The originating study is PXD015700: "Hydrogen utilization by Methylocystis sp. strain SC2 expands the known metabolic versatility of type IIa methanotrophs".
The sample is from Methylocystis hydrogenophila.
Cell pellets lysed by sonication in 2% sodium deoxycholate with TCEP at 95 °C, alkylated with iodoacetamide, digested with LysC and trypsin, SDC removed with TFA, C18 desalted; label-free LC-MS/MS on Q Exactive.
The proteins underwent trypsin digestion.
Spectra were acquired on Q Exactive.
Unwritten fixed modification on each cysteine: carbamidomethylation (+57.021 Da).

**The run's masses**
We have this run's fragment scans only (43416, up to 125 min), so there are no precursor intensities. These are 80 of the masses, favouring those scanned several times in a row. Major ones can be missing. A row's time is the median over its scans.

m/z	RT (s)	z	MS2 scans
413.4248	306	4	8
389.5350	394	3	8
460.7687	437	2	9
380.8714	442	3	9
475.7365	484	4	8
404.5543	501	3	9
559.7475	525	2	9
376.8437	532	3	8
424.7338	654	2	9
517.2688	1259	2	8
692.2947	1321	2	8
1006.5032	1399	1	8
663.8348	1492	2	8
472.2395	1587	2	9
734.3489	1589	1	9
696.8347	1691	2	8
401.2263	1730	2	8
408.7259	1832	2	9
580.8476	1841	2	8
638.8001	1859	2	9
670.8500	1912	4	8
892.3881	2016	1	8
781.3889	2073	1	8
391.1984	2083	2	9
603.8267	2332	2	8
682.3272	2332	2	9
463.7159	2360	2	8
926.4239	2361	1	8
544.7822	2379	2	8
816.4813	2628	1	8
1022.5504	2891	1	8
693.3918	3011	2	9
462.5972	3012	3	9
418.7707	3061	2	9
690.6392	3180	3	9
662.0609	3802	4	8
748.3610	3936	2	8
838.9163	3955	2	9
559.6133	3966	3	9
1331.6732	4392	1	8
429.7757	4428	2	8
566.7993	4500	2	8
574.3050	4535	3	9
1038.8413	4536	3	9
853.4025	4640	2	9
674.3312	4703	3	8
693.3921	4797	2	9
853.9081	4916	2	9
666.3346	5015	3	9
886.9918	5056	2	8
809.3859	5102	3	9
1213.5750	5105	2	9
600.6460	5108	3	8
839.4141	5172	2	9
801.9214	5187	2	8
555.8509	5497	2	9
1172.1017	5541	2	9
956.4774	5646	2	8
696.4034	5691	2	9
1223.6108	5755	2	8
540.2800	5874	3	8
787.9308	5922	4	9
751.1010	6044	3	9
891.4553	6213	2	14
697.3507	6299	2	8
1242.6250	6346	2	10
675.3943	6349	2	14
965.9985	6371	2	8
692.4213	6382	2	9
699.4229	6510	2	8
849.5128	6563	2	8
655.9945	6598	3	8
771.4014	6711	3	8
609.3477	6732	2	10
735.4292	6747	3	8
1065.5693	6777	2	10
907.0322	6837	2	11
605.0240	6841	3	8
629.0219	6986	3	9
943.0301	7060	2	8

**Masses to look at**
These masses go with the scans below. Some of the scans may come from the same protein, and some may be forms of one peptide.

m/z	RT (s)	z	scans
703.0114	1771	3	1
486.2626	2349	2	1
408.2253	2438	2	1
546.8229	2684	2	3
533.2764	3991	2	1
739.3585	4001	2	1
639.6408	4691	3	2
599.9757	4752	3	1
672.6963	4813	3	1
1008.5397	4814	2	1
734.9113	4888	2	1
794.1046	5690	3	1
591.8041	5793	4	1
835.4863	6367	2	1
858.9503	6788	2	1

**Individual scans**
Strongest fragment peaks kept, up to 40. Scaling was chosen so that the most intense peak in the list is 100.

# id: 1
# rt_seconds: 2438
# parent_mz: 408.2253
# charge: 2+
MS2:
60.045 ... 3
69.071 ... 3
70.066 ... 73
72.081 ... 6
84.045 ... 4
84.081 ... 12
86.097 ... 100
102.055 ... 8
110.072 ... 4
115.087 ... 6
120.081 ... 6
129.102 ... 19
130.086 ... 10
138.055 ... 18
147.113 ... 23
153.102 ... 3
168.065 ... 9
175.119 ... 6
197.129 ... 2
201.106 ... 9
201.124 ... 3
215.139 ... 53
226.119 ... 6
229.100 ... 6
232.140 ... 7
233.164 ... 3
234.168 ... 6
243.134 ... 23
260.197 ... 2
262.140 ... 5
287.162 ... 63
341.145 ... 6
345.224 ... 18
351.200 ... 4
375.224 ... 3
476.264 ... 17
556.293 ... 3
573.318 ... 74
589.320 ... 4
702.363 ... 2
What each peak is:
- imm(P), 70.066
- imm(E-H2O), 84.045
- imm(L/I), 86.097
- imm(E), 102.055
- y_1, 175.119
- int(PM-CO), 201.106
- a_2, 215.139
- int(PM), 229.100
- y_2, 232.140
- b_2, 243.134
- y_5 2+, 287.162
- y_3, 345.224
- y_4, 476.264
- y_5-NH3, 556.293
- y_5, 573.318
- y_6, 702.363
Ranked matches:
- IEPMLGR: 0.99
From: EF-P lysine aminoacylase GenX (genX, A0ABX6EII9, Methylocystis rosea)

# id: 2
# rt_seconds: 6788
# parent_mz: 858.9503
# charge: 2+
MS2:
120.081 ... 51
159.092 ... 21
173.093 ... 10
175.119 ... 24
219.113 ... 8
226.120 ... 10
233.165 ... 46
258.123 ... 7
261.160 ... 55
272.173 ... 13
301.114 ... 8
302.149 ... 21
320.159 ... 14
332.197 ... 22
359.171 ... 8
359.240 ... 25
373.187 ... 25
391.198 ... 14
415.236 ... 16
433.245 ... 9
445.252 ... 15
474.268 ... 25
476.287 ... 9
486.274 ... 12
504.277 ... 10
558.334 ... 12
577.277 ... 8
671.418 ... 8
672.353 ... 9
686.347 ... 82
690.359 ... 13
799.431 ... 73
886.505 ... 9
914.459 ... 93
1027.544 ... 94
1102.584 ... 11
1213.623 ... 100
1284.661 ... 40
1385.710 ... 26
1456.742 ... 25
What each peak is:
- imm(F), 120.081
- imm(W), 159.092
- int(AT), 173.093
- y_1, 175.119
- int(FA), 219.113
- a_2, 233.165
- int(AW), 258.123
- b_2, 261.160
- int(FAT-H2O), 302.149
- int(FAT), 320.159
- b_3, 332.197
- int(TAW), 359.171
- y_3, 359.240
- int(FATA), 391.198
- b_4-H2O, 415.236
- b_4, 433.245
- y_4, 474.268
- a_5, 476.287
- b_5-H2O, 486.274
- b_5, 504.277
- b_6-H2O, 672.353
- y_6, 686.347
- b_6, 690.359
- y_7, 799.431
- y_8, 914.459
- y_9, 1027.544
- y_10, 1213.623
- y_11, 1284.661
- y_12, 1385.710
- y_13, 1456.742
Ranked matches:
- IFATAWLDLPDDALR: 0.99
From: Ni/Fe hydrogenase subunit alpha (F7D13_02280, A0ABX6EES7, Methylocystis rosea)

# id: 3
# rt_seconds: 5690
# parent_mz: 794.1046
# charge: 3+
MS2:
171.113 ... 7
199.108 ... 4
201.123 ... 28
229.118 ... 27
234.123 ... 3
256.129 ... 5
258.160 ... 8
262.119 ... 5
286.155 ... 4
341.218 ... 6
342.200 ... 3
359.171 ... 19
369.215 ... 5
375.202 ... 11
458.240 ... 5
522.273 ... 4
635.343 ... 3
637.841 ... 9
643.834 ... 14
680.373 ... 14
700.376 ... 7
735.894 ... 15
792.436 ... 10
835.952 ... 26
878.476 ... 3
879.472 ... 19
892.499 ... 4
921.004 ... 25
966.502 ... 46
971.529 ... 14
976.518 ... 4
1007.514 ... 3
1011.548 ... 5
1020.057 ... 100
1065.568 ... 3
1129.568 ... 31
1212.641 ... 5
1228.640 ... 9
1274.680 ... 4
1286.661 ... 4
What each peak is:
- int(GL), 171.113
- int(PT), 199.108
- a_2, 201.123
- b_2, 229.118
- int(PTG), 256.129
- b_3, 342.200
- int(IPTG), 369.215
- y_9-H2O 2+, 522.273
- y_11 2+, 643.834
- y_19 3+, 680.373
- y_12 2+, 700.376
- y_13 2+, 735.894
- y_14 2+, 792.436
- y_15 2+, 835.952
- y_16 2+, 892.499
- y_17 2+, 921.004
- y_18 2+, 971.529
- y_19-NH3 2+, 1011.548
- y_19 2+, 1020.057
- y_11, 1286.661
Ranked matches:
- DLIPTGLSIALPQGYEGQVRPR: 0.90
From: Deoxyuridine 5'-triphosphate nucleotidohydrolase (dut, A0A3G8M5V3, Methylocystis rosea)

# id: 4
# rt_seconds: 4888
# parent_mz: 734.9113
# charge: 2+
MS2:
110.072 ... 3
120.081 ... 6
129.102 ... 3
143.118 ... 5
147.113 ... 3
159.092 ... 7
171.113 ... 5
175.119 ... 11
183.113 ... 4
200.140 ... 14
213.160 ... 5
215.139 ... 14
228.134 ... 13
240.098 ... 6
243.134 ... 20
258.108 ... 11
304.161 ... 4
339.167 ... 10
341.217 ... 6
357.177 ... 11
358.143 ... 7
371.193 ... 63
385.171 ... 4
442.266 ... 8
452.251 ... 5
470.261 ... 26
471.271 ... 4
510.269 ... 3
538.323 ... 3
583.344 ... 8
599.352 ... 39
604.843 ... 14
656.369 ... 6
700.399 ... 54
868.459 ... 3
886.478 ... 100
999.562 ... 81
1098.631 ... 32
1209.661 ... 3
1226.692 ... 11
What each peak is:
- imm(W), 159.092
- y_1, 175.119
- int(QV-CO), 200.140
- int(VL), 213.160
- a_2, 215.139
- int(QV), 228.134
- int(EQ-H2O), 240.098
- b_2, 243.134
- int(EQ), 258.108
- y_2, 304.161
- int(EQV-H2O), 339.167
- int(QVL), 341.217
- int(EQV), 357.177
- b_3, 371.193
- a_4, 442.266
- b_4-H2O, 452.251
- b_4, 470.261
- b_5, 583.344
- y_5, 599.352
- y_10-H2O 2+, 604.843
- y_6, 700.399
- y_7, 886.478
- y_8, 999.562
- y_9, 1098.631
- y_10-NH3, 1209.661
- y_10, 1226.692
Ranked matches:
- IEQVLWTPVVER: 0.99
From: a variant or close relative of EF-P lysine aminoacylase GenX (genX, A0ABX6EII9, Methylocystis rosea)

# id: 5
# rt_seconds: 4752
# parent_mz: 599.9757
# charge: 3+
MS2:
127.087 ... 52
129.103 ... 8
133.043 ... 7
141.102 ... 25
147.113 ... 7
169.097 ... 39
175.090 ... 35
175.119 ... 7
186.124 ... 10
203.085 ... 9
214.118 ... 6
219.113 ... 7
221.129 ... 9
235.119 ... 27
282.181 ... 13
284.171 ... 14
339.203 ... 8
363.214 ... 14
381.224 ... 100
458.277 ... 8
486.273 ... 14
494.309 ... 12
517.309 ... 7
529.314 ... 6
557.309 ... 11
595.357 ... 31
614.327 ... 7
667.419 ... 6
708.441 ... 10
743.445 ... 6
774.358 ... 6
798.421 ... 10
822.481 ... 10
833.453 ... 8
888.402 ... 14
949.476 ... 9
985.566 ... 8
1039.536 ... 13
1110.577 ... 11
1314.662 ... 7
What each peak is:
- y_1-H2O, 129.103
- imm(C(cam)), 133.043
- int(PA-CO), 141.102
- y_1, 147.113
- int(PA), 169.097
- a_2, 175.090
- b_2, 203.085
- int(FA), 219.113
- int(PH), 235.119
- int(PAL), 282.181
- y_2, 284.171
- int(PALG), 339.203
- y_3-H2O, 363.214
- y_3, 381.224
- int(PALGF), 486.273
- y_4, 494.309
- int(PALGFA), 557.309
- y_5, 595.357
- y_6, 708.441
- y_15 2+, 798.421
- y_7, 822.481
- y_9, 1039.536
- y_10, 1110.577
- y_12, 1314.662
Ranked matches:
- AMPALGFAGCNLTIPHK: 0.99
From: Shikimate dehydrogenase (NADP(+)) (aroE, A0A3G8M9K3, Methylocystis rosea)

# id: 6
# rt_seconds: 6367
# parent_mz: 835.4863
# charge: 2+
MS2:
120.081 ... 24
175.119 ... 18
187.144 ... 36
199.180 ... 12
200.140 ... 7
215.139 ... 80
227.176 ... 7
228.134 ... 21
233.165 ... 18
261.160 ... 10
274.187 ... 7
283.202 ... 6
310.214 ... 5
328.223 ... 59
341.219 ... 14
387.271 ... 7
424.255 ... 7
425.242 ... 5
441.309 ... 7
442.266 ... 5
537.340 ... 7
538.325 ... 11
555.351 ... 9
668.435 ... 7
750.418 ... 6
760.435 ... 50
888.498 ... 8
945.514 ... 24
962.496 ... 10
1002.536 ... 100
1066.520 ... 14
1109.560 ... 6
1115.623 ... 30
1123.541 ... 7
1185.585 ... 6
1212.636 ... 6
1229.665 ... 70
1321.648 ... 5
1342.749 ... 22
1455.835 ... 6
What each peak is:
- imm(F), 120.081
- y_1, 175.119
- a_2, 187.144
- int(LL-CO), 199.180
- int(IN-CO), 200.140
- b_2, 215.139
- int(LL), 227.176
- int(IN), 228.134
- y_2, 274.187
- b_3-H2O, 310.214
- b_3, 328.223
- int(LIN), 341.219
- y_3, 387.271
- b_4, 441.309
- b_5-H2O, 537.340
- b_5-NH3, 538.325
- b_5, 555.351
- b_6, 668.435
- y_6, 760.435
- y_7, 888.498
- y_8, 945.514
- y_9, 1002.536
- y_10, 1115.623
- y_11-NH3, 1212.636
- y_11, 1229.665
- y_12, 1342.749
- y_13, 1455.835
Ranked matches:
- TLLINLGGQPFEIVR: 0.99
From: Deoxyuridine 5'-triphosphate nucleotidohydrolase (dut, A0A3G8M5V3, Methylocystis rosea)

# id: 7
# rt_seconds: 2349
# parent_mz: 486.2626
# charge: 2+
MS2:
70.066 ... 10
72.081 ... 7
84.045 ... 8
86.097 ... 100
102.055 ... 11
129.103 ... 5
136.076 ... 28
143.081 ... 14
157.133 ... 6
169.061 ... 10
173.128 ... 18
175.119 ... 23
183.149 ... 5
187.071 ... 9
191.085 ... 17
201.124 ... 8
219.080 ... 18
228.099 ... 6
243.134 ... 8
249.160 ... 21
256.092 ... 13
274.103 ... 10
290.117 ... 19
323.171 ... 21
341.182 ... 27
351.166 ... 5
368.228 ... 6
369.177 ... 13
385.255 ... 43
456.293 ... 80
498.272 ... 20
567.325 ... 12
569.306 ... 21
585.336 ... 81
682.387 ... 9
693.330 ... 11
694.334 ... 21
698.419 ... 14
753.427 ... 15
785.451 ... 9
What each peak is:
- imm(P), 70.066
- imm(E-H2O), 84.045
- imm(L/I), 86.097
- a_1, 102.055
- b_2-H2O, 169.061
- int(SL-CO), 173.128
- y_1, 175.119
- b_2, 187.071
- int(SL), 201.124
- int(LE), 243.134
- b_3-H2O, 256.092
- b_3, 274.103
- y_3-NH3, 368.228
- b_4-H2O, 369.177
- y_3, 385.255
- y_4, 456.293
- y_5-H2O, 567.325
- y_5, 585.336
- y_6, 698.419
- y_7, 785.451
Ranked matches:
- EGSLEAPIR: 0.99
From: Glycerol-3-phosphate dehydrogenase (F7D13_15795, A0ABX6ELZ6, Methylocystis rosea)

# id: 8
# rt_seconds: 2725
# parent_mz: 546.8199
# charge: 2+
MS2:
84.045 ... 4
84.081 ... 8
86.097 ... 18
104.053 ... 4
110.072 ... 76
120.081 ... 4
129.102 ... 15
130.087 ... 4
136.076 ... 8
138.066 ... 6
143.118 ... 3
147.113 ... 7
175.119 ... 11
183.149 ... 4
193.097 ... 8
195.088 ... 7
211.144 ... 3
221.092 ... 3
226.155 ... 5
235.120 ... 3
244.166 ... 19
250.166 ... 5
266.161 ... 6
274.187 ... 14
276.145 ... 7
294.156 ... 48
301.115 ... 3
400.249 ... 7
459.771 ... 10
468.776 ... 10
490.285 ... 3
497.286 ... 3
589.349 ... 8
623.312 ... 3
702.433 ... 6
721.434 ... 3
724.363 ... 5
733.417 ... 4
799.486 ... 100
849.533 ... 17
What each peak is:
- imm(L/I), 86.097
- imm(M), 104.053
- imm(H), 110.072
- a_2, 129.102
- y_1, 175.119
- int(PI-CO), 183.149
- int(GH), 195.088
- int(PI), 211.144
- int(HP), 235.120
- a_3, 266.161
- b_3-H2O, 276.145
- b_3, 294.156
- y_7 2+, 400.249
- y_8 2+, 468.776
- y_4, 490.285
- y_9 2+, 497.286
- y_5, 589.349
- y_6, 702.433
- y_7, 799.486
Ranked matches:
- VGHPIVLMAR: 0.99
From: Glycerol-3-phosphate dehydrogenase (F7D13_15795, A0ABX6ELZ6, Methylocystis rosea)

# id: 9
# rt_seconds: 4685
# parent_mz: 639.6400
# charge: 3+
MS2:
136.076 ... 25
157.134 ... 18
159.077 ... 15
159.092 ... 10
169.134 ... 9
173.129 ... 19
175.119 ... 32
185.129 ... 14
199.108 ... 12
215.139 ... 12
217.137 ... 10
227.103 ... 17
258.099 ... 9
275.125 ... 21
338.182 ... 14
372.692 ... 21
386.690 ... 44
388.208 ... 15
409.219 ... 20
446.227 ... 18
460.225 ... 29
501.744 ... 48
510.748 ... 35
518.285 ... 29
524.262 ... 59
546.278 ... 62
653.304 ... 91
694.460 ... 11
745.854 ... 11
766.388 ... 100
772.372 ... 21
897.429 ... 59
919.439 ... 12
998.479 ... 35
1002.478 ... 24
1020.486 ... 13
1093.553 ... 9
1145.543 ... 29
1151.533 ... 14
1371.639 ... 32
What each peak is:
- imm(Y), 136.076
- int(AL-CO), 157.134
- b_2, 159.077
- imm(W), 159.092
- y_1, 175.119
- int(AL), 185.129
- int(PE-CO), 199.108
- int(PE), 227.103
- int(HH), 275.125
- y_2, 338.182
- b_7 2+, 386.690
- int(LHH), 388.208
- b_4, 409.219
- b_8 2+, 460.225
- b_9-H2O 2+, 501.744
- b_9 2+, 510.748
- a_5, 518.285
- y_3, 524.262
- b_5, 546.278
- y_4, 653.304
- y_11-H2O 2+, 745.854
- y_5, 766.388
- b_7, 772.372
- y_6, 897.429
- b_8, 919.439
- y_7, 998.479
- b_9-H2O, 1002.478
- b_9, 1020.486
- y_8, 1145.543
- b_10, 1151.533
- y_10, 1371.639
Ranked matches:
- SALHHPEFTMLEWYR: 0.99
From: EF-P lysine aminoacylase GenX (genX, A0ABX6EII9, Methylocystis rosea)

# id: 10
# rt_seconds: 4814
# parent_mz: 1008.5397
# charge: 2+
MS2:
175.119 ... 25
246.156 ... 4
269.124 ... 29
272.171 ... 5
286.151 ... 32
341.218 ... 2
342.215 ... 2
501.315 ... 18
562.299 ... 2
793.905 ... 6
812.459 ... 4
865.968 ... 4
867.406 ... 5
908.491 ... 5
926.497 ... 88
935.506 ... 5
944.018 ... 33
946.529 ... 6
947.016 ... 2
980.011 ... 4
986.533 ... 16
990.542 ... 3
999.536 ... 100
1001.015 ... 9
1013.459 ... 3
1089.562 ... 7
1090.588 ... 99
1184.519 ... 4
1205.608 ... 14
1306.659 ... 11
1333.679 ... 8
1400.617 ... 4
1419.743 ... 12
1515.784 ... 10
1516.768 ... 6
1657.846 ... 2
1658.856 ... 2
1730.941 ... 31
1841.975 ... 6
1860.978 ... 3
What each peak is:
- y_1, 175.119
- y_2, 246.156
- b_2-NH3, 269.124
- b_2, 286.151
- y_3-NH3, 342.215
- y_5, 501.315
- b_14 2+, 793.905
- y_8-H2O, 812.459
- y_16 2+, 865.968
- b_8-H2O, 908.491
- b_8, 926.497
- y_17-NH3 2+, 935.506
- y_17 2+, 944.018
- parent-H2O 2+, 999.536
- b_9, 1089.562
- y_10, 1090.588
- y_11, 1205.608
- y_12, 1306.659
- y_13, 1419.743
- b_13, 1515.784
- b_15, 1657.846
- b_15 13C, 1658.856
- y_16, 1730.941
- b_17, 1841.975
Ranked matches:
- ERPTILTDYPVSE(me)AALAR: 0.85
From: EF-P lysine aminoacylase GenX (genX, A0ABX6EII9, Methylocystis rosea)

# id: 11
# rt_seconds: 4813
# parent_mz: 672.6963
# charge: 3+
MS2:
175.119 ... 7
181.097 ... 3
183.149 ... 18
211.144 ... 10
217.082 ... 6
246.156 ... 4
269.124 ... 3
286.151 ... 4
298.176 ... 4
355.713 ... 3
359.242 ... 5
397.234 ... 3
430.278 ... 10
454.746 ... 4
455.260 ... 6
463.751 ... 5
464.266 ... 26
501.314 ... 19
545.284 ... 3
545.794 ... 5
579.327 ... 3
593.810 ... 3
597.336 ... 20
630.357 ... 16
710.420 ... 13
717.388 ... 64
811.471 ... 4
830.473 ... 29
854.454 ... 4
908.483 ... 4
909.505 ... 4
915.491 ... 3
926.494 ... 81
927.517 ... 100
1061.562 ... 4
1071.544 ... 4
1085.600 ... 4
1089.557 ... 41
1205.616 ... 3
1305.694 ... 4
Same neutral mass and time as scan 10, whose b_2, b_8, b_9, y_2, y_5 and y_11 recur. So it is probably the same peptide, though this scan can't settle it alone.
What each peak is: no assignments
Ranked matches: no confident match

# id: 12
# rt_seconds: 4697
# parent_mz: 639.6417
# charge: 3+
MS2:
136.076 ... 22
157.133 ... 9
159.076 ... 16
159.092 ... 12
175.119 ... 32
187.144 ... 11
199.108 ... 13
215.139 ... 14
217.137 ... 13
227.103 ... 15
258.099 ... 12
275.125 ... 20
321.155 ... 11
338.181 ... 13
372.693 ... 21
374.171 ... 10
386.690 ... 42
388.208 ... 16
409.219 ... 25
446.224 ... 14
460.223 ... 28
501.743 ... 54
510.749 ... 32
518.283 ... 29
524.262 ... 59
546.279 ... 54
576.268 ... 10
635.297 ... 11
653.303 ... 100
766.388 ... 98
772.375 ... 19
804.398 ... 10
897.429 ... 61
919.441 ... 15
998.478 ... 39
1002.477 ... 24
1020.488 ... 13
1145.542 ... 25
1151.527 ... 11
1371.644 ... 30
Same precursor as scan 9 and at about the same time. Recurring here: that scan's y_2, y_3, y_4, y_5, y_6, y_7, y_8 and y_10.
What each peak is:
- imm(Y), 136.076
- b_2, 159.076
- imm(W), 159.092
- y_1, 175.119
- int(PE-CO), 199.108
- int(PE), 227.103
- int(HH), 275.125
- y_2-NH3, 321.155
- y_2, 338.181
- int(PEF), 374.171
- b_7 2+, 386.690
- int(LHH), 388.208
- b_4, 409.219
- b_8 2+, 460.223
- b_9-H2O 2+, 501.743
- b_9 2+, 510.749
- a_5, 518.283
- y_3, 524.262
- b_5, 546.279
- b_10 2+, 576.268
- y_4-H2O, 635.297
- y_4, 653.303
- y_5, 766.388
- b_7, 772.375
- y_6, 897.429
- b_8, 919.441
- y_7, 998.478
- b_9-H2O, 1002.477
- b_9, 1020.488
- y_8, 1145.542
- b_10, 1151.527
- y_10, 1371.644
Ranked matches:
- SALHHPEFTMLEWYR: 0.99
From: EF-P lysine aminoacylase GenX (genX, A0ABX6EII9, Methylocystis rosea)

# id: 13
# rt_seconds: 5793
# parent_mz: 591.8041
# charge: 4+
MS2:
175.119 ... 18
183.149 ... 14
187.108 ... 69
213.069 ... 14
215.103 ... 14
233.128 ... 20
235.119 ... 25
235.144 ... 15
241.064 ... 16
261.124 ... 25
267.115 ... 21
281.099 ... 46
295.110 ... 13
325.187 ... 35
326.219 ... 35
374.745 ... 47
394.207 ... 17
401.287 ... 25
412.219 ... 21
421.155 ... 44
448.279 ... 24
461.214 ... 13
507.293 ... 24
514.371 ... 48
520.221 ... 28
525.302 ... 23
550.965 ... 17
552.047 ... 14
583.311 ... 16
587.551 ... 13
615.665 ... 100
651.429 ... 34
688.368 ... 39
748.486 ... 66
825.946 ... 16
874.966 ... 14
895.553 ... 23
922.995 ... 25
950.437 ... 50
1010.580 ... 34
What each peak is:
- y_1, 175.119
- int(PY-CO), 233.128
- int(PH), 235.119
- int(PY), 261.124
- y_5 2+, 326.219
- y_6 2+, 374.745
- y_3, 401.287
- b_3, 421.155
- y_7 2+, 448.279
- int(PPHE), 461.214
- y_4, 514.371
- b_4, 520.221
- y_13 3+, 550.965
- y_14 3+, 583.311
- parent-NH3 4+, 587.551
- y_15 3+, 615.665
- y_5, 651.429
- y_6, 748.486
- y_13 2+, 825.946
- y_7, 895.553
- y_15 2+, 922.995
- y_8, 1010.580
Ranked matches:
- CPYVPPHEFNIDFPHLILR: 0.65
- CPYVPPHEFNLDFPHLILR: 0.35
The sequence fits with Ile and with Leu.
From: Glycerol-3-phosphate dehydrogenase (F7D13_15795, A0ABX6ELZ6, Methylocystis rosea)

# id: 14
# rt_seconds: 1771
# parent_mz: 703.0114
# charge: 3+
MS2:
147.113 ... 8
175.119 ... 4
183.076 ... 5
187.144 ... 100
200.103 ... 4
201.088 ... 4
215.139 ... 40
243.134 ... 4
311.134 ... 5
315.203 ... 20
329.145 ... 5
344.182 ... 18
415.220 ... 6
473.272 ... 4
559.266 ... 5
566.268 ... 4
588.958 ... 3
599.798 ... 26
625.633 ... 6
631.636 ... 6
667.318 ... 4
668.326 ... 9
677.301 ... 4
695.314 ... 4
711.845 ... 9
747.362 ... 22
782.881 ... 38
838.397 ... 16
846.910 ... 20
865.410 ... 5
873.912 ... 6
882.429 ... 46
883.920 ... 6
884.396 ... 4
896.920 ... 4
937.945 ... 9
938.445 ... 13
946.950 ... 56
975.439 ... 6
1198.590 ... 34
What each peak is:
- y_1, 147.113
- int(EA-H2O), 183.076
- a_2, 187.144
- int(AQ), 200.103
- int(EA), 201.088
- b_2, 215.139
- int(LE), 243.134
- int(EAQ-H2O), 311.134
- y_3, 315.203
- int(EAQ), 329.145
- b_3, 344.182
- b_4, 415.220
- y_5, 473.272
- y_11 2+, 599.798
- y_18 3+, 631.636
- y_12 2+, 668.326
- y_13 2+, 711.845
- y_14 2+, 747.362
- y_15 2+, 782.881
- y_16-NH3 2+, 838.397
- y_16 2+, 846.910
- y_17-NH3 2+, 873.912
- y_17 2+, 882.429
- b_17 2+, 896.920
- y_18-H2O 2+, 937.945
- y_18-NH3 2+, 938.445
- y_18 2+, 946.950
- y_11, 1198.590
Ranked matches:
- TLEAQAASHPPMRDESAPAK: 0.99
From: Glycerol-3-phosphate dehydrogenase (F7D13_15795, A0ABX6ELZ6, Methylocystis rosea)

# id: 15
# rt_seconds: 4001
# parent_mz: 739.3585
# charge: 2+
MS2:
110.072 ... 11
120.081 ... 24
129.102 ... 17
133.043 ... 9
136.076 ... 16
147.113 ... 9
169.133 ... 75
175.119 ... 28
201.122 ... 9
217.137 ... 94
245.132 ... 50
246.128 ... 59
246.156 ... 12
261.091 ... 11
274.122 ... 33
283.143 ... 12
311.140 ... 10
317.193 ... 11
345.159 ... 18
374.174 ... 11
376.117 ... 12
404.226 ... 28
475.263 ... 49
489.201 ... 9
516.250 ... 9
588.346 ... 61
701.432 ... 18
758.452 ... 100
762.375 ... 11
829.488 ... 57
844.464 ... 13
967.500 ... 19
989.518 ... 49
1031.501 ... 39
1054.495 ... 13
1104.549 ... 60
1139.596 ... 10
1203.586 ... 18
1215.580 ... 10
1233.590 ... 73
What each peak is:
- imm(C(cam)), 133.043
- y_1, 175.119
- a_2, 217.137
- b_2, 245.132
- y_2, 246.156
- int(ME), 261.091
- y_3, 317.193
- b_3, 374.174
- int(MED), 376.117
- y_4, 404.226
- y_5, 475.263
- b_4, 489.201
- y_6, 588.346
- y_7, 701.432
- y_8, 758.452
- y_9, 829.488
- y_10, 989.518
- y_11, 1104.549
- y_12-H2O, 1215.580
- y_12, 1233.590
Ranked matches:
- LMEDCAGLLASAAR: 0.99
From: EF-P lysine aminoacylase GenX (genX, A0ABX6EII9, Methylocystis rosea)

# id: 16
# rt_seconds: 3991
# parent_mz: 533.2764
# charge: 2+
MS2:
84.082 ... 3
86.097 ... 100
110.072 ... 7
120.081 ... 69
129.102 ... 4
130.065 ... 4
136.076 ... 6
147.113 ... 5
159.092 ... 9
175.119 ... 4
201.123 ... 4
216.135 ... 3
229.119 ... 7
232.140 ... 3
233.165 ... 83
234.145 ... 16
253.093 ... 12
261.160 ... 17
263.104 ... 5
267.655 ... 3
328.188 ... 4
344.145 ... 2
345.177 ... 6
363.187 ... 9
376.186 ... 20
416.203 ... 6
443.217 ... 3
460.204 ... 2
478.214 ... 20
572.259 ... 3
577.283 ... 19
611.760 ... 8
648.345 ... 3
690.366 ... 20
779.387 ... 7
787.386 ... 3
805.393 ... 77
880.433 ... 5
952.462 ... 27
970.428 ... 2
What each peak is:
- imm(K-NH3), 84.082
- imm(L/I), 86.097
- imm(F), 120.081
- y_1-H2O, 129.102
- y_1, 147.113
- int(DL-CO), 201.123
- y_2-H2O, 216.135
- int(DL), 229.119
- a_2, 233.165
- y_2, 234.145
- b_2, 261.160
- int(FD), 263.104
- int(DLV), 328.188
- int(VDE), 344.145
- y_3-H2O, 345.177
- y_3, 363.187
- b_3, 376.186
- int(DLVD), 443.217
- y_4-H2O, 460.204
- y_4, 478.214
- y_5, 577.283
- y_6, 690.366
- y_7-H2O, 787.386
- y_7, 805.393
- y_8, 952.462
Ranked matches:
- LFDLVDESK: 0.99
From: a variant or close relative of Glycerol-3-phosphate dehydrogenase (F7D13_15795, A0ABX6ELZ6, Methylocystis rosea)

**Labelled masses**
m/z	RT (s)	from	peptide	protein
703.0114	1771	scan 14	TLEAQAASHPPMRDESAPAK	Glycerol-3-phosphate dehydrogenase (A0ABX6ELZ6)
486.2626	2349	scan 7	EGSLEAPIR	Glycerol-3-phosphate dehydrogenase (A0ABX6ELZ6)
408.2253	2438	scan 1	IEPMLGR	genX
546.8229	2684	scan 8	VGHPIVLMAR	Glycerol-3-phosphate dehydrogenase (A0ABX6ELZ6)
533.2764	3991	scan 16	LFDLVDESK	a variant or close relative of Glycerol-3-phosphate dehydrogenase (A0ABX6ELZ6)
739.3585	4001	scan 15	LMEDCAGLLASAAR	genX
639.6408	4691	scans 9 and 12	SALHHPEFTMLEWYR	genX
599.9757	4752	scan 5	AMPALGFAGCNLTIPHK	aroE
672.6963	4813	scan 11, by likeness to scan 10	ERPTILTDYPVSE(me)AALAR	genX
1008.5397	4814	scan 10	ERPTILTDYPVSE(me)AALAR	genX
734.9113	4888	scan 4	IEQVLWTPVVER	a variant or close relative of genX
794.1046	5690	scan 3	DLIPTGLSIALPQGYEGQVRPR	dut
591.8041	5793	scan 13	CPYVPPHEFNIDFPHLILR (I or L uncertain)	Glycerol-3-phosphate dehydrogenase (A0ABX6ELZ6)
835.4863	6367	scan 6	TLLINLGGQPFEIVR	dut
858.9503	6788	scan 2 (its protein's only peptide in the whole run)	IFATAWLDLPDDALR	Ni/Fe hydrogenase subunit alpha (A0ABX6EES7) (rests on one peptide)

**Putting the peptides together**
- Scans 1, 4, 9, 10, 12 and 15: 5 peptides of EF-P lysine aminoacylase GenX (genX, A0ABX6EII9, Methylocystis rosea) or of its close relatives.
- Scans 3 and 6: 2 peptides of Deoxyuridine 5'-triphosphate nucleotidohydrolase (dut, A0A3G8M5V3, Methylocystis rosea). These scans cover residues 47-68 and 96-110 of its 153 residues.
- Scans 7, 8, 13, 14 and 16: 5 peptides of Glycerol-3-phosphate dehydrogenase (F7D13_15795, A0ABX6ELZ6, Methylocystis rosea) or of its close relatives.